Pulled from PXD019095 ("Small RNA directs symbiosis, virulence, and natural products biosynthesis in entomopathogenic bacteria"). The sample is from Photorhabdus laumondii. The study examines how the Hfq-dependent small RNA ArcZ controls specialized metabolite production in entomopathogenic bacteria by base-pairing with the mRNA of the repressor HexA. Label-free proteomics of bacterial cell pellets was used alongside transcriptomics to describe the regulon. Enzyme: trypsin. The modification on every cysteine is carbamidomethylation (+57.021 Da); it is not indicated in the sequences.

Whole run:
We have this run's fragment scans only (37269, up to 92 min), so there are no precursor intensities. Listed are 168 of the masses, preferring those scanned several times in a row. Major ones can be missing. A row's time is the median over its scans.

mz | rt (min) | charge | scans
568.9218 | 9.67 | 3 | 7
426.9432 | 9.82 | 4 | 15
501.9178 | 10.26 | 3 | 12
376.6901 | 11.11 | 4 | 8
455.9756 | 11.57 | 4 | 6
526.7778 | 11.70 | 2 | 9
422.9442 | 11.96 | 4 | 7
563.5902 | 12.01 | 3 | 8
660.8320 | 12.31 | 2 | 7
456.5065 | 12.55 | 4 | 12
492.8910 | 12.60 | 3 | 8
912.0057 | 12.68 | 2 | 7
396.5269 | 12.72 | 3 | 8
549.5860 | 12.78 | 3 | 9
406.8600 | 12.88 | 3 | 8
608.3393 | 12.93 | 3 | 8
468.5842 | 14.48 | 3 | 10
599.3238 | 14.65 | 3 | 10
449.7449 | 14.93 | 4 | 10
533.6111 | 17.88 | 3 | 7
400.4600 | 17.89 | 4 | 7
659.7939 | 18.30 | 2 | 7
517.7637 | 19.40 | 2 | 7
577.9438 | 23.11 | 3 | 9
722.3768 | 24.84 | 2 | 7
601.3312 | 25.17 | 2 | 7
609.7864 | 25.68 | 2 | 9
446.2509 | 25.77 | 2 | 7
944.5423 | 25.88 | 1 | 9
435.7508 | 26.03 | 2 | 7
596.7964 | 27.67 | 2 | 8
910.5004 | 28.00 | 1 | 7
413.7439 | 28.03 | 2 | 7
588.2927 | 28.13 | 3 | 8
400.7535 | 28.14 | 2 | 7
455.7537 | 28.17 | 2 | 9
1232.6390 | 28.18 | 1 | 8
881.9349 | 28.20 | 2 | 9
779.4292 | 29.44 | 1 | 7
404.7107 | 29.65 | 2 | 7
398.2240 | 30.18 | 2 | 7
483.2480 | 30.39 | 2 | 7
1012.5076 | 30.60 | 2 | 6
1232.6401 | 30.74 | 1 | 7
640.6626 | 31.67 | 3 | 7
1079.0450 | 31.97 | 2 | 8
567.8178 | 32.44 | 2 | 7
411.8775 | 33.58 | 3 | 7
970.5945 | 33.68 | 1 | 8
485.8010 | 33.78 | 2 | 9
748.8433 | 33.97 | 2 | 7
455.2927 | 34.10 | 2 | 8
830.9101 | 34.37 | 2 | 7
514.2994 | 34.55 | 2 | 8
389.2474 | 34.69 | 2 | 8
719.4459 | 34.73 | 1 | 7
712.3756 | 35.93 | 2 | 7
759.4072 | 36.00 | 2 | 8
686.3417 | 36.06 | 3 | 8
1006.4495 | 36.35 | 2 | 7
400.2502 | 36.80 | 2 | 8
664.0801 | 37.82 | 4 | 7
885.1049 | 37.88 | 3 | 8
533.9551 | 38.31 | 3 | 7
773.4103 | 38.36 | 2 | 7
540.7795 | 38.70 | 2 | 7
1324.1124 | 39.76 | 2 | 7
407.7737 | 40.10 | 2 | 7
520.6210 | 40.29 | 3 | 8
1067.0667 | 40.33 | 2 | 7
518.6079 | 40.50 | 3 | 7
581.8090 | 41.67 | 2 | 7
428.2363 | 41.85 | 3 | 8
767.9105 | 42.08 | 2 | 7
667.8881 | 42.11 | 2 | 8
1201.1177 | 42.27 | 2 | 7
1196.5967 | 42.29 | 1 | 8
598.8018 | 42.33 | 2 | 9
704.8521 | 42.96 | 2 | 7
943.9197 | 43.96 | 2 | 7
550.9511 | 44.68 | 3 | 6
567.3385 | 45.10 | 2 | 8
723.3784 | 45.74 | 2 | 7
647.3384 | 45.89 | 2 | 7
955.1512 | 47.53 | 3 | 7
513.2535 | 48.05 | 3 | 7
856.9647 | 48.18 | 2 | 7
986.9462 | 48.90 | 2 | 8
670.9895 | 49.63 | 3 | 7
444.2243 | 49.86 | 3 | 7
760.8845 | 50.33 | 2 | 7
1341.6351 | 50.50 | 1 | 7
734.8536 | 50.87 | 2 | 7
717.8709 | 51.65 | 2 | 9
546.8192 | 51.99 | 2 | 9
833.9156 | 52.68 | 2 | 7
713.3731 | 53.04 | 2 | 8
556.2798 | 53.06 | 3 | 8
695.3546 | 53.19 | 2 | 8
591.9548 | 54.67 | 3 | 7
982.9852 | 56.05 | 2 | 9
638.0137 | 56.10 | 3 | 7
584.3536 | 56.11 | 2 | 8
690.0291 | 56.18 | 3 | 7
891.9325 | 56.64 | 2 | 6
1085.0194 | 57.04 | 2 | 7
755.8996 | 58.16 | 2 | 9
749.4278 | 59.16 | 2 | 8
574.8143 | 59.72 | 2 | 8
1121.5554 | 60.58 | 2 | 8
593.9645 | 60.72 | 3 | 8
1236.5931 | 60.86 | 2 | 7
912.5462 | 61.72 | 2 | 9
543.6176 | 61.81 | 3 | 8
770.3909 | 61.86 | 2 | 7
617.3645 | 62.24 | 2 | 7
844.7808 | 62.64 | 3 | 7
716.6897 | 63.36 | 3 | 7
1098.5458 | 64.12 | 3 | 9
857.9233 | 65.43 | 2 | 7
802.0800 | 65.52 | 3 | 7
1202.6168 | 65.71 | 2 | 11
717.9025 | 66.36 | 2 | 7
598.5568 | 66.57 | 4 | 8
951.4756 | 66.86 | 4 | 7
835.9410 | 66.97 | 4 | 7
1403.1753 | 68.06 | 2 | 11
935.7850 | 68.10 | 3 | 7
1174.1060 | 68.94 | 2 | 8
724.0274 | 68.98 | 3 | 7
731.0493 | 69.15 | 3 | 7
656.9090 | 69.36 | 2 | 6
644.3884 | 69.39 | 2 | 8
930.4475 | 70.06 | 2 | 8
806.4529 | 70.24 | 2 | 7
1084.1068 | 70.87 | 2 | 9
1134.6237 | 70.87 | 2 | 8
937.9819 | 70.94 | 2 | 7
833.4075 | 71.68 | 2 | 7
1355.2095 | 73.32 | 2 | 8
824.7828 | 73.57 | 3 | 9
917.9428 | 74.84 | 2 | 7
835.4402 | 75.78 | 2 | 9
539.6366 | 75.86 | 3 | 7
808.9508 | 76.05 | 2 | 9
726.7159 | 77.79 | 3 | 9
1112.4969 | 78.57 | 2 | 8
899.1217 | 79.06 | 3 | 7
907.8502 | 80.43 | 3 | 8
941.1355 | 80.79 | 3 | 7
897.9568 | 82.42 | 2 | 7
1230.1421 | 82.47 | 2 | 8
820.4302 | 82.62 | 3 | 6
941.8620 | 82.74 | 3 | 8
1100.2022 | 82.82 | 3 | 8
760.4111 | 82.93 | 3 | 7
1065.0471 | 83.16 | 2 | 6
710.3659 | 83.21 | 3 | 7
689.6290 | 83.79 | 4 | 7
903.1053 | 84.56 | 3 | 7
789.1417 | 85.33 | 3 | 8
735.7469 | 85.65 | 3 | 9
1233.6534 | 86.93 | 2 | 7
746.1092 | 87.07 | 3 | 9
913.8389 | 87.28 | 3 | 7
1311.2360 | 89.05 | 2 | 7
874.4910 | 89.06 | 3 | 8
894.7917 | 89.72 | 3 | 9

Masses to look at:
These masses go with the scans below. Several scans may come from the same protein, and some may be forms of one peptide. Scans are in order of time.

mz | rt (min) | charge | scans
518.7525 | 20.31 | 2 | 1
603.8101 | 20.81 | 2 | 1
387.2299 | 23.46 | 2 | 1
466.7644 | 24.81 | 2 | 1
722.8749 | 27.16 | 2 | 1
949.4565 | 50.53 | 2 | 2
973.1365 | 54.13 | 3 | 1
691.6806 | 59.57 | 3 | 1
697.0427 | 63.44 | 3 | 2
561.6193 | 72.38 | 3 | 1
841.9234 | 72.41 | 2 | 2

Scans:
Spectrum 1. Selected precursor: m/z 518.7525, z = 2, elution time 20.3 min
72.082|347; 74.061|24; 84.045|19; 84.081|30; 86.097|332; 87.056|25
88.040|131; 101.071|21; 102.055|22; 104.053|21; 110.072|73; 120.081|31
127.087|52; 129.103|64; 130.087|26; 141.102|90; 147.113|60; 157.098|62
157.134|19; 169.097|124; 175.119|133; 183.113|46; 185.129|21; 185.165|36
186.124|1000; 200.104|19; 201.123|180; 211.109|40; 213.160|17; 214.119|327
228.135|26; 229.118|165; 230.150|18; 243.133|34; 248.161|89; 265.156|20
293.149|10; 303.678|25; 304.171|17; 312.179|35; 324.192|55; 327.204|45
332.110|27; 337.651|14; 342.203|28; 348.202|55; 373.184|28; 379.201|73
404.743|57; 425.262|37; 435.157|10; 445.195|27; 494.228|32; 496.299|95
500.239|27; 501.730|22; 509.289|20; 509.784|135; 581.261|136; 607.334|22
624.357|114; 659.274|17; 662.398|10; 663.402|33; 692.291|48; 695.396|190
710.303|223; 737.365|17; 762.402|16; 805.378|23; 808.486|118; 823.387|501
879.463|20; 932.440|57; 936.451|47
Annotated peaks: y1 +K 147.113, y2 +T 248.161, y3 +M 379.201, y4 +D 494.228, y5 +S 581.261, y6 +E 710.303, y7 +I 823.387, b2 +NV 214.119, b3 +I 327.204, y1-H2O 129.103, y1-NH3 130.087, y2-H2O 230.150, y6-H2O 692.291, y7-H2O 805.378, a1 87.056, a2 186.124, int VI-CO 185.165, int VI 213.160, int IE 243.133, int ESD 332.110, int SDMT 435.157, int IESD 445.195, imm V 72.082, imm T 74.061, imm E-H2O 84.045, imm K-NH3 84.081, imm L/I 86.097, imm D 88.040, imm E 102.055, imm M 104.053
Best hit: NVIESDMTK
ID confidence: 99%
From: Signal peptide peptidase SppA (sppA, A0A6L9JET4)
Apparently also in the isolation window: EVLAQAIHR (2+), giving y1 175.119, b2 229.118, y2 312.179, b3 342.203, y3 425.262, y4 496.299, y5 624.357, y6 695.396, y7 808.486

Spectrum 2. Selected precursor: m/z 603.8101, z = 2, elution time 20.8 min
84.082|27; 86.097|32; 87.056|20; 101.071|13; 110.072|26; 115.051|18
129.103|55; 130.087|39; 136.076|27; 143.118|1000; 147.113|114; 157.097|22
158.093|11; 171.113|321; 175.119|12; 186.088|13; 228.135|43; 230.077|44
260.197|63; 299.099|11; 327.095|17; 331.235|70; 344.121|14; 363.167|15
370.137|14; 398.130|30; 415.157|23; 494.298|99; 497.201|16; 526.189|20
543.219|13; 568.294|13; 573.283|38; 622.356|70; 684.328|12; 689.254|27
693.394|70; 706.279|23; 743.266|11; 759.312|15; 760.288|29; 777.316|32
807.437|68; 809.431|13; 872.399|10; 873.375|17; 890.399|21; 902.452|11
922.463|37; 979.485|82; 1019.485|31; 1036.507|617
Annotated peaks: y1 +K 147.113, y2 +L 260.197, y3 +A 331.235, y4 +Y 494.298, y5 +Q 622.356, y6 +A 693.394, y7 +N 807.437, y8 +D 922.463, y9 +G 979.485, y10 +G 1036.507, y11(2+) +V 568.294, b2 +AV 171.113, b3 +G 228.135, y1-H2O 129.103, y1-NH3 130.087, y10-NH3 1019.485, b6-NH3 497.201, a2 143.118, int GG 115.051, int VG 157.097, int NA-CO 158.093, int NA 186.088, int DN 230.077, int GGDN 344.121, int AQY 363.167, imm K-NH3 84.082, imm L/I 86.097, imm N 87.056, imm Q 101.071, imm Y 136.076
Best hit: AVGGDNAQYALK
ID confidence: 99%
From: Signal peptide peptidase SppA (sppA, A0A6L9JET4)

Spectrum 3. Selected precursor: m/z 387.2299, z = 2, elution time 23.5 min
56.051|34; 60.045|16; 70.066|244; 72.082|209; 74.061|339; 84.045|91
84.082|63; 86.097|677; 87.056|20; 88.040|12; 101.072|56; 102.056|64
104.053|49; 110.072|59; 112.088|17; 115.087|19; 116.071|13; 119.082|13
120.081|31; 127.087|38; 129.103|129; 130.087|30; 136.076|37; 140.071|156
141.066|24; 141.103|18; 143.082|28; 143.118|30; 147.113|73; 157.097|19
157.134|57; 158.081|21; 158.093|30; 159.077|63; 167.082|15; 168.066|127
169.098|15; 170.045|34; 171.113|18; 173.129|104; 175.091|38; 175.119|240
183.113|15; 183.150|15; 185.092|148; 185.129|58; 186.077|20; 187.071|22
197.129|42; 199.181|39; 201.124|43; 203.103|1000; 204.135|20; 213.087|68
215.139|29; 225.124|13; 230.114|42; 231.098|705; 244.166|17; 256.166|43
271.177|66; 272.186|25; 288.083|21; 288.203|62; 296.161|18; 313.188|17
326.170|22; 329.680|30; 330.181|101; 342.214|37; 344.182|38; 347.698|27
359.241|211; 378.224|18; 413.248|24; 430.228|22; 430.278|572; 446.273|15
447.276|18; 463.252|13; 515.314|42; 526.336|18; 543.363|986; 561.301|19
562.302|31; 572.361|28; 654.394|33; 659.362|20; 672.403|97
Annotated peaks: y1 +R 175.119, y2 +L 288.203, y3 +A 359.241, y4 +A 430.278, y5 +L 543.363, y5(2+) 272.186, y6 +E 672.403, b2 +TE 231.098, b3 +L 344.182, y1-NH3 158.093, y2-NH3 271.177, y3-NH3 342.214, y4-NH3 413.248, y5-NH3 526.336, y6-H2O 654.394, b2-H2O 213.087, b3-H2O 326.170, a1 74.061, a2 203.103, precursor-H2O(2+) 378.224, int AA-CO 115.087, int AA 143.082, int LA-CO 157.134, int LA 185.129, int LAA 256.166, imm E-H2O 84.045, imm L/I 86.097, imm E 102.056, imm R-NH3 112.088
Best hit: TELAALR
ID confidence: 99%
From: Signal peptide peptidase SppA (sppA, A0A6L9JET4)

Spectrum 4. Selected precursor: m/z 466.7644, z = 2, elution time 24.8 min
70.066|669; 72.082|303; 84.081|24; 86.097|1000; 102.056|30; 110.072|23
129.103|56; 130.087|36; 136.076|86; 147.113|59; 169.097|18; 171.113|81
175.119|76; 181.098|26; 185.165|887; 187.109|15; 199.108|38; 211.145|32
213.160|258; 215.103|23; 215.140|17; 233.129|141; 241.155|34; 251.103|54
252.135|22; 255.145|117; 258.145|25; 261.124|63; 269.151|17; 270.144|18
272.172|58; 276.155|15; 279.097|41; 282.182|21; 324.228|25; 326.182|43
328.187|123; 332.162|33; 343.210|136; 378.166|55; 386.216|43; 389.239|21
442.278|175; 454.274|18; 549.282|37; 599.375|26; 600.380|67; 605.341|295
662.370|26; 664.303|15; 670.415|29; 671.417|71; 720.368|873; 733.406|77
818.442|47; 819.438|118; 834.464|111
Annotated peaks: y1 +R 175.119, y2 +P 272.172, y3 +A 343.210, y4 +V 442.278, y5 +Y 605.341, y6 +D 720.368, y7 +V 819.438, b2 +LV 213.160, b3 +D 328.187, y2-NH3 255.145, y3-NH3 326.182, a2 185.165, int AP 169.097, int VA 171.113, int VD-CO 187.109, int VD 215.103, int DY-CO 251.103, int DY 279.097, int VDY 378.166, imm P 70.066, imm V 72.082, imm L/I 86.097, imm Y 136.076
Best hit: LVDYVAPR
ID confidence: 99%
From: Signal peptide peptidase SppA (sppA, A0A6L9JET4)

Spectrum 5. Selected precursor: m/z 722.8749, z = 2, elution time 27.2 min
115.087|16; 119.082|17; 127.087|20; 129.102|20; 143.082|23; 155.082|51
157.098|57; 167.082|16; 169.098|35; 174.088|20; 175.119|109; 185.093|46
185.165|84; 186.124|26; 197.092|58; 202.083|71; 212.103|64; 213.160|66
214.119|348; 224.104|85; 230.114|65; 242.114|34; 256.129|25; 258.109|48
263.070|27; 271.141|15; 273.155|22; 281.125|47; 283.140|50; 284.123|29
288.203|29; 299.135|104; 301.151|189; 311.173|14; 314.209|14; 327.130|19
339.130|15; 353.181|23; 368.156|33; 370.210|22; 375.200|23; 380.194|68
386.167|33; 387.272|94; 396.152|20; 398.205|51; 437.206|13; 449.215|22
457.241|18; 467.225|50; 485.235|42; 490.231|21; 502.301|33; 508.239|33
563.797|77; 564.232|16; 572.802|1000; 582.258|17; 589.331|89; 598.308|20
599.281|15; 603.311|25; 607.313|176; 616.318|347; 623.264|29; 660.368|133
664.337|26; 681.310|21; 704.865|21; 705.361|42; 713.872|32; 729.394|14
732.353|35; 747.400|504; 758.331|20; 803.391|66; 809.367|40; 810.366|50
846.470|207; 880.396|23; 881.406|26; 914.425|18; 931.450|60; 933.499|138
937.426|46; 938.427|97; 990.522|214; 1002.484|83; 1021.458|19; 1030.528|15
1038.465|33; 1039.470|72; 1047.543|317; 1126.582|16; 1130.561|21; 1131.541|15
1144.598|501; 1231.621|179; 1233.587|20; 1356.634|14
Annotated peaks: y1 +R 175.119, y2 +I 288.203, y3 +V 387.272, y4 +D 502.301, y5 +S 589.331, y6 +A 660.368, y7 +S 747.400, y8 +V 846.470, y9 +S 933.499, y10 +G 990.522, y11 +G 1047.543, y12 +P 1144.598, y12(2+) 572.802, y13 +S 1231.621, y13(2+) 616.318, b2 +VN 214.119, b3 +S 301.151, b4 +P 398.205, b7 +GGS 599.281, y7-H2O 729.394, y12-H2O 1126.582, y12-H2O(2+) 563.797, y13-H2O(2+) 607.313, y14-H2O(2+) 664.337, b2-NH3 197.092, b3-H2O 283.140, b3-NH3 284.123, b4-H2O 380.194, b7-NH3 582.258, a2 186.124, a3 273.155, a4 370.210, precursor-H2O(2+) 713.872, int PG-CO 127.087, int PG 155.082, int SP-CO 157.098, int SP-H2O 167.082, int NS-CO 174.088, int SP 185.093, int NS 202.083, int PGG 212.103, int SPG-H2O 224.104, int SPG 242.114, int NSP-H2O 281.125, int NSP 299.135, int PGGSVS 485.235
Best hit: VNSPGGSVSASDVIR
ID confidence: 99%
From: Signal peptide peptidase SppA (sppA, A0A6L9JET4)
Apparently also in the isolation window: IVTQAQAEIDAER (2+), giving b2 213.160, b3 314.209, y3 375.200, y4 490.231, y5 603.311, y6 732.353, y7 803.391, y8 931.450, y9 1002.484, y10 1130.561

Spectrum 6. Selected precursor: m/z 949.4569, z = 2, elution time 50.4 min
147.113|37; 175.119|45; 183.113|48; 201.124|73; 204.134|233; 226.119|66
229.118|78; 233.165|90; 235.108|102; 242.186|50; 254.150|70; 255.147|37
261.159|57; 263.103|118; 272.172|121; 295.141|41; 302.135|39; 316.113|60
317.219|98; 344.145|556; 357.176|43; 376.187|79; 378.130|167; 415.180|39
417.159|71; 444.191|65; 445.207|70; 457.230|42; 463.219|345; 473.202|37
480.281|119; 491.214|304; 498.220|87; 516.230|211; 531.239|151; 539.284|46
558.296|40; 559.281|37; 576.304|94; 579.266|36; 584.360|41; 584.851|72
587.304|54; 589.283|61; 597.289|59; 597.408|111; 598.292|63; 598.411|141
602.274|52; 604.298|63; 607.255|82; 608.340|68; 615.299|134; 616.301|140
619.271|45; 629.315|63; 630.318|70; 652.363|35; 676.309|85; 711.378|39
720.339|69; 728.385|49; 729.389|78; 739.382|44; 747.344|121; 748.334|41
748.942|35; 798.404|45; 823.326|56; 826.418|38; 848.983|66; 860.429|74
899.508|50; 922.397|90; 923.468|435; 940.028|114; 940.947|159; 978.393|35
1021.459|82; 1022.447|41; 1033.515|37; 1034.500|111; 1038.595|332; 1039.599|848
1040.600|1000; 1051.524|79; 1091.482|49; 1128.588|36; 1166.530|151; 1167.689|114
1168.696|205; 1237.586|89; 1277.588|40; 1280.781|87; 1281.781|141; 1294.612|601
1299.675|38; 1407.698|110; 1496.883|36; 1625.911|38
Annotated peaks: y1 +K 147.113, y2 +G 204.134, y3 +I 317.219, y4 +Y 480.281, y5 +Q 608.340, y6 +M 739.382, y7 +S 826.418, y8 +P 923.468, y9 +Q 1051.524, y11 +AD 1237.586, y12 +G 1294.612, y13 +I 1407.698, b2 +LD 229.118, b3 +D 344.145, b4 +F 491.214, b5 +I 604.298, y9-H2O 1033.515, y9-NH3 1034.500, y12-NH3 1277.588, b4-H2O 473.202, a2 201.124, a4 463.219, a5 576.304, precursor-NH3(2+) 940.947, int IGAD 357.176, int DFI 376.187, int DDF 378.130, int QPSM 444.191, int PSMQY 607.255, int PSMQYI 720.339
Best hit: LDDFIGADQPSMQYIGK
ID confidence: 99%
From: Signal peptide peptidase SppA (sppA, A0A6L9JET4)

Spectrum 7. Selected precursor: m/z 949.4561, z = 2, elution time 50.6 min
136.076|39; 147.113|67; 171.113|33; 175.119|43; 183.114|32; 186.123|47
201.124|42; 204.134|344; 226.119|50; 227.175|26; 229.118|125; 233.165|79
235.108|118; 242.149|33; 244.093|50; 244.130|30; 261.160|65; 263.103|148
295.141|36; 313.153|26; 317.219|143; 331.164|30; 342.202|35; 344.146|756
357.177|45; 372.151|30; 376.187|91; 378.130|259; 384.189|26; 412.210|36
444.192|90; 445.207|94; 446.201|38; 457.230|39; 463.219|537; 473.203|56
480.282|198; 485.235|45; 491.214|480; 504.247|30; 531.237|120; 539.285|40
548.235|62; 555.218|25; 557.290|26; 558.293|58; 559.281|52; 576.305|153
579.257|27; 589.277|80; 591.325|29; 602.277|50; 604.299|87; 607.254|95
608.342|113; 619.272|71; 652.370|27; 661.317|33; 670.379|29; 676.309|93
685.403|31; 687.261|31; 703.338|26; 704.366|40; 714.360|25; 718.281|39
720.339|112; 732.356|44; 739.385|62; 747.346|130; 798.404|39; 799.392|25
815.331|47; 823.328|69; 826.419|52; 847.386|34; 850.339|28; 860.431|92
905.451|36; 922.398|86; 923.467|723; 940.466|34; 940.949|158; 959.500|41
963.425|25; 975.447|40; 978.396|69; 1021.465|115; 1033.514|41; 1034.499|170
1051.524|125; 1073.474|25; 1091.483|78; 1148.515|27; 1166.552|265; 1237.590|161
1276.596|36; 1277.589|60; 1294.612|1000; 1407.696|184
Same precursor as scan 6 and at about the same time. The peaks in common include that scan's y5, y6, y7, y8, y9, y11, y12 and y13.
Annotated peaks: y1 +K 147.113, y2 +G 204.134, y3 +I 317.219, y4 +Y 480.282, y5 +Q 608.342, y6 +M 739.385, y7 +S 826.419, y8 +P 923.467, y9 +Q 1051.524, y10 +D 1166.552, y11 +A 1237.590, y12 +G 1294.612, y13 +I 1407.696, b2 +LD 229.118, b3 +D 344.146, b4 +F 491.214, b5 +I 604.299, b6 +G 661.317, b7 +A 732.356, b8 +D 847.386, b9 +Q 975.447, y2-H2O 186.123, y8-H2O 905.451, y9-H2O 1033.514, y9-NH3 1034.499, y12-H2O 1276.596, y12-NH3 1277.589, b4-H2O 473.203, a2 201.124, a4 463.219, a5 576.305, a7 704.366, precursor-NH3(2+) 940.949, int IG 171.113, int QP 226.119, int FI-CO 233.165, int DF-CO 235.108, int IGA 242.149, int DQ 244.093, int FI 261.160, int DF 263.103, int QPS-H2O 295.141, int QPS 313.153, int IGAD 357.177, int GADQ 372.151, int DFI 376.187, int DDF 378.130, int QPSM 444.192, int PSMQY 607.254, int PSMQYI 720.339, imm Y 136.076
Best hit: LDDFIGADQPSMQYIGK
ID confidence: 99%
From: Signal peptide peptidase SppA (sppA, A0A6L9JET4)

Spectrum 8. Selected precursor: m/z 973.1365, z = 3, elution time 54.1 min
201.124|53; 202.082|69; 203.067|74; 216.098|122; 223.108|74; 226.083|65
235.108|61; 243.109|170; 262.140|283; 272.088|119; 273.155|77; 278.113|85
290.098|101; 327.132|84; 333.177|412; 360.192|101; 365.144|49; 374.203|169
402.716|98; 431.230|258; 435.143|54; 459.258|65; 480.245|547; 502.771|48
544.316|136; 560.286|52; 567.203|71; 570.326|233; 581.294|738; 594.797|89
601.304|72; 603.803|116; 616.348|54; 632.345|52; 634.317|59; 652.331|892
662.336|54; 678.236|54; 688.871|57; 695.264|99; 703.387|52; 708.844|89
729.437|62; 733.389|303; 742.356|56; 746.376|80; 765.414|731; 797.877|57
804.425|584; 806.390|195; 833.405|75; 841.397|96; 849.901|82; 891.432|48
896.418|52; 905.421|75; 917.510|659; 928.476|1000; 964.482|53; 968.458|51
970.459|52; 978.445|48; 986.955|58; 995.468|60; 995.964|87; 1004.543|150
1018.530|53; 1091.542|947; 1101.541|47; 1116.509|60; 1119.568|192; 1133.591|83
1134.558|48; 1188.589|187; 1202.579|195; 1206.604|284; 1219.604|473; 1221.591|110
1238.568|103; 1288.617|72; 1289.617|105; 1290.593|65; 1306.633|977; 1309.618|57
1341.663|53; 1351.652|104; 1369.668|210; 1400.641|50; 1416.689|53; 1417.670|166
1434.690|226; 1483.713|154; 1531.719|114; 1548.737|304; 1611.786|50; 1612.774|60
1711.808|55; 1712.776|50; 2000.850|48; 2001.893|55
Annotated peaks: y2 +DK 262.140, y3 +A 333.177, y4 +F 480.245, y5 +T 581.294, y6 +A 652.331, y7 +L 765.414, y8 +Y 928.476, y9 +Y 1091.542, y10 +Q 1219.604, y11 +S 1306.633, y12 +Q 1434.690, y13 +N 1548.737, y14 +Y 1711.808, y23(3+) 891.432, b4 374.203, b6 +PV 570.326, b7 +Y 733.389, b8 +A 804.425, b8(2+) 402.716, b9 +I 917.510, b9(2+) 459.258, b10 +S 1004.543, b10(2+) 502.771, b11 +D 1119.568, b11(2+) 560.286, b12 +S 1206.604, b12(2+) 603.803, b13 +Y 1369.668, b14 +N 1483.713, b14(2+) 742.356, b15(2+) +Q 806.390, b16(2+) +S 849.901, b18(2+) +QY 995.468, y6-H2O 634.317, y10-NH3 1202.579, y10-H2O(2+) 601.304, y11-H2O 1288.617, y11-NH3 1289.617, y12-H2O 1416.689, y12-NH3 1417.670, y12-H2O(2+) 708.844, y13-NH3 1531.719, b12-H2O 1188.589, b12-H2O(2+) 594.797, b13-H2O 1351.652, b15-NH3(2+) 797.877, b16-NH3(2+) 841.397, b17-NH3(2+) 905.421, b18-NH3(2+) 986.955, a13 1341.663, int IS 201.124, int SD 203.067, int QS 216.098, int YA 235.108, int NQ 243.109, int SDS-H2O 272.088, int SGK 273.155, int YN 278.113, int SDS 290.098, int YY 327.132, int PVY 360.192, int SYN 365.144, int PVYA 431.230, int PVYAI 544.316, b18(2+) isotope 995.964
Best hit: TSGKPVYAISDSYNQSQYYLATFADK
ID confidence: 99%
From: Signal peptide peptidase SppA (sppA, A0A6L9JET4)

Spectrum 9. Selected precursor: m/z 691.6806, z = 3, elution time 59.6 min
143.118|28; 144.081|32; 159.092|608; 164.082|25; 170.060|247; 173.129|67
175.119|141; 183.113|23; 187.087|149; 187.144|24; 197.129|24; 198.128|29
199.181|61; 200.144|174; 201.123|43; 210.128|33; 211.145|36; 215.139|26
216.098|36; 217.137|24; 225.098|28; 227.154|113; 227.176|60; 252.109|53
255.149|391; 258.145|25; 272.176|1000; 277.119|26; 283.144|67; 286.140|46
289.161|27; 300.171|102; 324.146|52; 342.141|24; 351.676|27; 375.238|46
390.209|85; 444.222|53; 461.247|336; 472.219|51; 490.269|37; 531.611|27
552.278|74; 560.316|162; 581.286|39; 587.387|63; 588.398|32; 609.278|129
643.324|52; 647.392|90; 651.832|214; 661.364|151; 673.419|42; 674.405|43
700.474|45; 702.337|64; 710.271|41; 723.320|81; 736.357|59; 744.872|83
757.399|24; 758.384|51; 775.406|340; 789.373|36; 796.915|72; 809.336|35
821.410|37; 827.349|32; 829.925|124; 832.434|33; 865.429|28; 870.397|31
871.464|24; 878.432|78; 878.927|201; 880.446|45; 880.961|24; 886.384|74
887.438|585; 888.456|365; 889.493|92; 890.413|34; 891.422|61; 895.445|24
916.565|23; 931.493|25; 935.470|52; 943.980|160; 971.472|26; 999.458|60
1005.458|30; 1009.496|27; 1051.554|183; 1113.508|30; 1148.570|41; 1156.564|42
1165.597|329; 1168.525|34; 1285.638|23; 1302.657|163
Annotated peaks: y1 +R 175.119, y2 +N 289.161, y3 +T 390.209, y4 +A 461.247, y5 +V 560.316, y6 +T 661.364, y7 +N 775.406, y9 +YL 1051.554, y10 +N 1165.597, y11 +H 1302.657, y11(2+) 651.832, y12(2+) +W 744.872, y14(2+) +GL 829.925, y15(2+) +N(deam) 887.438, y16(2+) +I 943.980, b2 +WI 300.171, b4 +N(deam)G 472.219, y4-NH3 444.222, y7-H2O 757.399, y7-NH3 758.384, y8-NH3 871.464, y10-NH3 1148.570, y11-NH3 1285.638, y11-NH3(2+) 643.324, y12-NH3(2+) 736.357, y14-NH3(2+) 821.410, y15-H2O(2+) 878.432, y15-NH3(2+) 878.927, y16-NH3(2+) 935.470, b7-NH3 891.422, b8-NH3 1005.458, b9-NH3 1168.525, a2 272.176, int TV-CO 173.129, int TV-H2O 183.113, int TV 201.123, int NT 216.098, int HN 252.109, int IN(deam)G 286.140, int WH 324.146, imm W 159.092
Best hit: WIN(deam)GLWHNYLNTVATNR
ID confidence: 35%
From: Signal peptide peptidase SppA (sppA, A0A6L9JET4), if the peptide is right

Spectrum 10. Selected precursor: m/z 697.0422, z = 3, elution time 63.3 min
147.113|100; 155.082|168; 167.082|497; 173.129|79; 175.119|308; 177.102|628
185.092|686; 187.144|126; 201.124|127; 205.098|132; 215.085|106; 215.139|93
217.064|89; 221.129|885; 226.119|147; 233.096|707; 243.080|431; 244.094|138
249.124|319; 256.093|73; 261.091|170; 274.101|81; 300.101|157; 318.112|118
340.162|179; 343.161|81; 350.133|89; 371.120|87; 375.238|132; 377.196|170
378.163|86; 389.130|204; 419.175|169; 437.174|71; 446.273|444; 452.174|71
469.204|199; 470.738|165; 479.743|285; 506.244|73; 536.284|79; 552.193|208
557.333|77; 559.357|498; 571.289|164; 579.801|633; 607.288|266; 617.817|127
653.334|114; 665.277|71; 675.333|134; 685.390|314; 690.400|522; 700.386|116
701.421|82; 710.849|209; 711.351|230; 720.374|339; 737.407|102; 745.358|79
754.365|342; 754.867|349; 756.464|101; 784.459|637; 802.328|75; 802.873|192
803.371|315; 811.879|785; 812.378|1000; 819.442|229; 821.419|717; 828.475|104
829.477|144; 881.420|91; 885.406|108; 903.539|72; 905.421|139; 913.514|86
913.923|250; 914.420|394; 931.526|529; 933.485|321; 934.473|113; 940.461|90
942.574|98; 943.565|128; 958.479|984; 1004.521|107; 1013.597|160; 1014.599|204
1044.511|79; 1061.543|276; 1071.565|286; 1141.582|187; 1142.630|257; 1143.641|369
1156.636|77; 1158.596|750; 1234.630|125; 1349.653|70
Annotated peaks: y1 +R 175.119, y3 +SL 375.238, y4 +A 446.273, y5 +I 559.357, y6 +M 690.400, y7 +E 819.442, y8 +N 933.485, y9 +A 1004.521, y10 +G 1061.543, y11 +P 1158.596, y11(2+) 579.801, y12(2+) +F 653.334, b5 557.333, b6 +Q 685.390, b7 +V 784.459, b8 +F 931.526, b11 +PGA 1156.636, y10-NH3 1044.511, y11-NH3(2+) 571.289, b8-H2O 913.514, a7 756.464, a8 903.539, int PGA 226.119, int PGAN 340.162, int VDQ 343.161, int PGANE 469.204, y8 isotope 934.473
Best hit: KLTVDQVFPGANEMIASLR
ID confidence: 99%
From: Signal peptide peptidase SppA (sppA, A0A6L9JET4)
Apparently also in the isolation window: EMGFNSADYIHTLTEAMR (3+), giving b2 261.091, b3 318.112, y3 377.196, y4 506.244, y5 607.288, y6 720.374, y7 821.419, y8 958.479, y9 1071.565, y10 1234.630, y11 1349.653

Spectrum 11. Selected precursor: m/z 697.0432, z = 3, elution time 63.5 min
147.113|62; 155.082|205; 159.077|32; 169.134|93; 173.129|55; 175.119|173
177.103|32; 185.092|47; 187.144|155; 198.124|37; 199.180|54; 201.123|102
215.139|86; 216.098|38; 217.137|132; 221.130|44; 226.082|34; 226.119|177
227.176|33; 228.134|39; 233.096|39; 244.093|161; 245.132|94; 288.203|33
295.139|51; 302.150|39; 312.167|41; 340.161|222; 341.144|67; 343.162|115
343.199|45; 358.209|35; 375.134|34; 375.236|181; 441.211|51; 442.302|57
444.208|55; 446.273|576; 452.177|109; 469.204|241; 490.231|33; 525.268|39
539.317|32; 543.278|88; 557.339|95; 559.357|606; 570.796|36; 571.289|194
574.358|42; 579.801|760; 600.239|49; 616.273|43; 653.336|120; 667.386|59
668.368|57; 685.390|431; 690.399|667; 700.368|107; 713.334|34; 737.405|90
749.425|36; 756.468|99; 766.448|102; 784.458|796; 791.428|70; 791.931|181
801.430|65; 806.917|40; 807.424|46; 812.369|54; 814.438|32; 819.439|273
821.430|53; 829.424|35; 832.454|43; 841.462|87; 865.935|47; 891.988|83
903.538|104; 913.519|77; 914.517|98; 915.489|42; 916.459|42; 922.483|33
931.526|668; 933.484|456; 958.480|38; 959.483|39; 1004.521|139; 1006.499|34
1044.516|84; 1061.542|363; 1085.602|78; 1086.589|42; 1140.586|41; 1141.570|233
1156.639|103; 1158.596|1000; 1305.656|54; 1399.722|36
The same precursor as scan 10 and at about the same time. Shared peaks include that scan's y6, y7, y8, y9, y10, y11, y11(2+) and y12(2+).
Annotated peaks: y1 +R 175.119, y2 +L 288.203, y3 +S 375.236, y4 +A 446.273, y5 +I 559.357, y6 +M 690.399, y7 +E 819.439, y8 +N 933.484, y9 +A 1004.521, y10 +G 1061.542, y11 +P 1158.596, y11(2+) 579.801, y12 +F 1305.656, y12(2+) 653.336, b4 442.302, b6 +DQ 685.390, b6(2+) 343.199, b7 +V 784.458, b8 +F 931.526, b10 +PG 1085.602, b11 +A 1156.639, b13 +NE 1399.722, b13(2+) 700.368, y3-NH3 358.209, y7-H2O 801.430, y8-NH3 916.459, y10-NH3 1044.516, y11-H2O 1140.586, y11-NH3 1141.570, y11-H2O(2+) 570.796, y11-NH3(2+) 571.289, b5-H2O 539.317, b6-NH3 668.368, b7-H2O 766.448, b8-H2O 913.519, a7 756.468, a8 903.538, int PG 155.082, int AS 159.077, int TV-CO 173.129, int LT-CO 187.144, int TV 201.123, int LT 215.139, int DQ-CO 216.098, int FP-CO 217.137, int PGA 226.119, int QV 228.134, int DQ 244.093, int FP 245.132, int FPG 302.150, int PGAN 340.161, int VDQ 343.162, int NEM 375.134, int TVDQ 444.208, int PGANE 469.204, int DQVF 490.231, int PGANEM 600.239, b10 isotope 1086.589
Best hit: KLTVDQVFPGANEMIASLR
ID confidence: 99%
From: Signal peptide peptidase SppA (sppA, A0A6L9JET4)

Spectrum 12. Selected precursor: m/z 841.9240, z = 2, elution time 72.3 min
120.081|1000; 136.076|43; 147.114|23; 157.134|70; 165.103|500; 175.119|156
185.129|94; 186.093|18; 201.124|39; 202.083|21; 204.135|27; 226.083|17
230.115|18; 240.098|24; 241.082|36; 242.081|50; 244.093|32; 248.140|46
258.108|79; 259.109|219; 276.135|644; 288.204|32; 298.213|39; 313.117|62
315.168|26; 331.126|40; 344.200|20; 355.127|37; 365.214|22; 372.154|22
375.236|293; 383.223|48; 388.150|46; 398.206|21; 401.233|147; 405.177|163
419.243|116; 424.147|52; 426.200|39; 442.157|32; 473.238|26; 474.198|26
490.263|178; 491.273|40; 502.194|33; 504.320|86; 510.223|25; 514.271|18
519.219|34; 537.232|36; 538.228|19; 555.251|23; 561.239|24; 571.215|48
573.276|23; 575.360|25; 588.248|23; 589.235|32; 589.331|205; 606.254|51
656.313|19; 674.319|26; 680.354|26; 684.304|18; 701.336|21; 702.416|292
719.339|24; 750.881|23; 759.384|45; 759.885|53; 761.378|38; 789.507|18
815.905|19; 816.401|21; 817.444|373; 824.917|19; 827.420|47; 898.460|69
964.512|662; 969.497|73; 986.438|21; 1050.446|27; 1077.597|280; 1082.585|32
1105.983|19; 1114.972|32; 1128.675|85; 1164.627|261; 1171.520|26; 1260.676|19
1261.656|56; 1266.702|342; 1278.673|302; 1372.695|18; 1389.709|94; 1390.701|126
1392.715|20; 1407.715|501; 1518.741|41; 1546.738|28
Annotated peaks: y1 +R 175.119, y2 +I 288.204, y3 +S 375.236, y4 +D 490.263, y5 +V 589.331, y6 +I 702.416, y7 +D 817.444, y8 +F 964.512, y9 +L 1077.597, y10 +S 1164.627, y11 +N 1278.673, y12 +E 1407.715, b2 +FQ 276.135, b3 +E 405.177, b4 +N 519.219, b5 +S 606.254, b6 +L 719.339, y4-NH3 473.238, y11-NH3 1261.656, y12-H2O 1389.709, y12-NH3 1390.701, y13-NH3 1518.741, y13-H2O(2+) 759.384, b2-NH3 259.109, b3-NH3 388.150, b4-NH3 502.194, b5-H2O 588.248, a2 248.140, int SL 201.124, int NS 202.083, int EN-H2O 226.083, int QE-CO 230.115, int QE-H2O 240.098, int EN 244.093, int QE 258.108, int ENS-H2O 313.117, int NSL 315.168, int ENS 331.126, int QEN 372.154, imm F 120.081, y4 isotope 491.273, y13-H2O(2+) isotope 759.885
Best hit: FQENSLFDIVDSIR
ID confidence: 99%
From: Signal peptide peptidase SppA (sppA, A0A6L9JET4)

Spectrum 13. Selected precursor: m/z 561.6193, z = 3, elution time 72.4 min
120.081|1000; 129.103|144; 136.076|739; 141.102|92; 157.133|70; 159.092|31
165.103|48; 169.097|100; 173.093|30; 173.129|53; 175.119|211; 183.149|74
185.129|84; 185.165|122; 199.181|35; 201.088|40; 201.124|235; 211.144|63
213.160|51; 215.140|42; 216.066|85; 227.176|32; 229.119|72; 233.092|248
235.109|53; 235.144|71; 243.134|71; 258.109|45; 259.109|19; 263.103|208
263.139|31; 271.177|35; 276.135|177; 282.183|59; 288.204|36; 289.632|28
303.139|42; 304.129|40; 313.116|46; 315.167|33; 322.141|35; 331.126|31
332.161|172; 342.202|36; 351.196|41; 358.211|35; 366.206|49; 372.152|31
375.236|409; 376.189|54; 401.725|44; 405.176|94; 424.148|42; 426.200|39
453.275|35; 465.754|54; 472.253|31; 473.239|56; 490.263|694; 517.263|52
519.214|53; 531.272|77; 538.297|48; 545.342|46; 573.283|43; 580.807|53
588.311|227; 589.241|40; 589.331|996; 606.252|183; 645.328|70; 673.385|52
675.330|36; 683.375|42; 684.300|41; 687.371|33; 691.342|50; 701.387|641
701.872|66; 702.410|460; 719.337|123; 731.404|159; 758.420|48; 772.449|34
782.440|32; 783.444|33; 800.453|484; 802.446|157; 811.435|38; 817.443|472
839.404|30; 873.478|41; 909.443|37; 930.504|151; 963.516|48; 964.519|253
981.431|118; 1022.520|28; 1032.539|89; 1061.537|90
The same neutral mass as scan 12, at another charge and at about the same time. Recurring here: that scan's y1, y2, y3, y4, y5, y6, y7 and y8.
Annotated peaks: y1 +R 175.119, y2 +I 288.204, y3 +S 375.236, y4 +D 490.263, y5 +V 589.331, y6 +I 702.410, y7 +D 817.443, y8 +F 964.519, b2 +FQ 276.135, b3 +E 405.176, b5 +NS 606.252, b6 +L 719.337, b8 +FD 981.431, y2-NH3 271.177, y3-NH3 358.211, y4-H2O 472.253, y4-NH3 473.239, b2-NH3 259.109, a6 691.342, int SL-CO 173.129, int IV-CO 185.165, int SL 201.124, int IV 213.160, int DI 229.119, int FD-CO 235.109, int QE 258.109, int FD 263.103, int ENS-H2O 313.116, int NSL 315.167, int ENS 331.126, int QEN 372.152, int LFD 376.189, imm F 120.081
Best hit: FQENSLFDIVDSIR
ID confidence: 99%
From: Signal peptide peptidase SppA (sppA, A0A6L9JET4)

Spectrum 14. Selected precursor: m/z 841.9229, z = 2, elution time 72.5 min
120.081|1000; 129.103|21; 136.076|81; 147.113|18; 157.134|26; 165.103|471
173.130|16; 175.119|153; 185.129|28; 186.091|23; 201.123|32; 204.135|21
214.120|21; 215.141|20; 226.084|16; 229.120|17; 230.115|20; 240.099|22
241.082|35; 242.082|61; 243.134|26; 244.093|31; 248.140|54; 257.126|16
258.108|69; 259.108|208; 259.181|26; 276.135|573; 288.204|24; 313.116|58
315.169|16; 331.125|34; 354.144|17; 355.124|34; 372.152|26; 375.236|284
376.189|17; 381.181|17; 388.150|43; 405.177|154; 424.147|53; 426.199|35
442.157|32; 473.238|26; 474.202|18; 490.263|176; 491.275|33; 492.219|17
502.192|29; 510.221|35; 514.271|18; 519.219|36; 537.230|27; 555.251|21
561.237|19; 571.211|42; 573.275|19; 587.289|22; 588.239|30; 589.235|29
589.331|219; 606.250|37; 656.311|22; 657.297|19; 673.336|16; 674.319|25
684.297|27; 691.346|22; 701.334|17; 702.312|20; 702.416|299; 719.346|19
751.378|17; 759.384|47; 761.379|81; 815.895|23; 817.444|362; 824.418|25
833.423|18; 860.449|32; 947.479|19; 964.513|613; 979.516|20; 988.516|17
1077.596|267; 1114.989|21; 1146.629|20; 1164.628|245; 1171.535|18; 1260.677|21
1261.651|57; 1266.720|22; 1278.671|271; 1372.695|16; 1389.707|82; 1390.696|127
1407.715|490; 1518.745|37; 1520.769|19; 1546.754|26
Same precursor as scan 12 and at about the same time. The peaks in common include that scan's y5, y6, y7, y8, y9, y10, y11 and y12.
Annotated peaks: y1 +R 175.119, y2 +I 288.204, y3 +S 375.236, y4 +D 490.263, y5 +V 589.331, y6 +I 702.416, y7 +D 817.444, y8 +F 964.513, y9 +L 1077.596, y10 +S 1164.628, y11 +N 1278.671, y12 +E 1407.715, b2 +FQ 276.135, b3 +E 405.177, b4 +N 519.219, b5 +S 606.250, y4-NH3 473.238, y8-NH3 947.479, y11-NH3 1261.651, y12-H2O 1389.707, y12-NH3 1390.696, y13-NH3 1518.745, y13-H2O(2+) 759.384, b2-NH3 259.108, b3-NH3 388.150, b4-NH3 502.192, b5-H2O 588.239, b6-H2O 701.334, b6-NH3 702.312, a2 248.140, int SL-CO 173.130, int SL 201.123, int EN-H2O 226.084, int DI 229.120, int QE-CO 230.115, int QE-H2O 240.099, int EN 244.093, int QE 258.108, int ENS-H2O 313.116, int NSL 315.169, int ENS 331.125, int QEN-H2O 354.144, int QEN 372.152, int LFD 376.189, imm F 120.081, y4 isotope 491.275
Best hit: FQENSLFDIVDSIR
ID confidence: 99%
From: Signal peptide peptidase SppA (sppA, A0A6L9JET4)

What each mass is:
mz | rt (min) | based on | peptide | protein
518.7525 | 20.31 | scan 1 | NVIESDMTK | sppA
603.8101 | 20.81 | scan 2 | AVGGDNAQYALK | sppA
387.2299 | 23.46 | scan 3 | TELAALR | sppA
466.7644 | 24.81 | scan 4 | LVDYVAPR | sppA
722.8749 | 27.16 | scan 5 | VNSPGGSVSASDVIR | sppA
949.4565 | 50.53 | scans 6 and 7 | LDDFIGADQPSMQYIGK | sppA
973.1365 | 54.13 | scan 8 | TSGKPVYAISDSYNQSQYYLATFADK | sppA
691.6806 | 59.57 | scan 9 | WIN(deam)GLWHNYLNTVATNR (only a guess) | sppA, if the peptide is right
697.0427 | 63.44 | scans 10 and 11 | KLTVDQVFPGANEMIASLR | sppA
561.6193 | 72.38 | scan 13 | FQENSLFDIVDSIR | sppA
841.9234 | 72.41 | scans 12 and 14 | FQENSLFDIVDSIR | sppA

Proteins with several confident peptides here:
- Scans 1, 2, 3, 4, 5, 6, 7, 8, 10, 11, 12, 13 and 14: 9 peptides of Signal peptide peptidase SppA (sppA, A0A6L9JET4). These scans cover residues 92-105, 120-136, 143-168, 248-278, 281-297 and 375-396 of its 621 residues. Scan 9 may belong here too.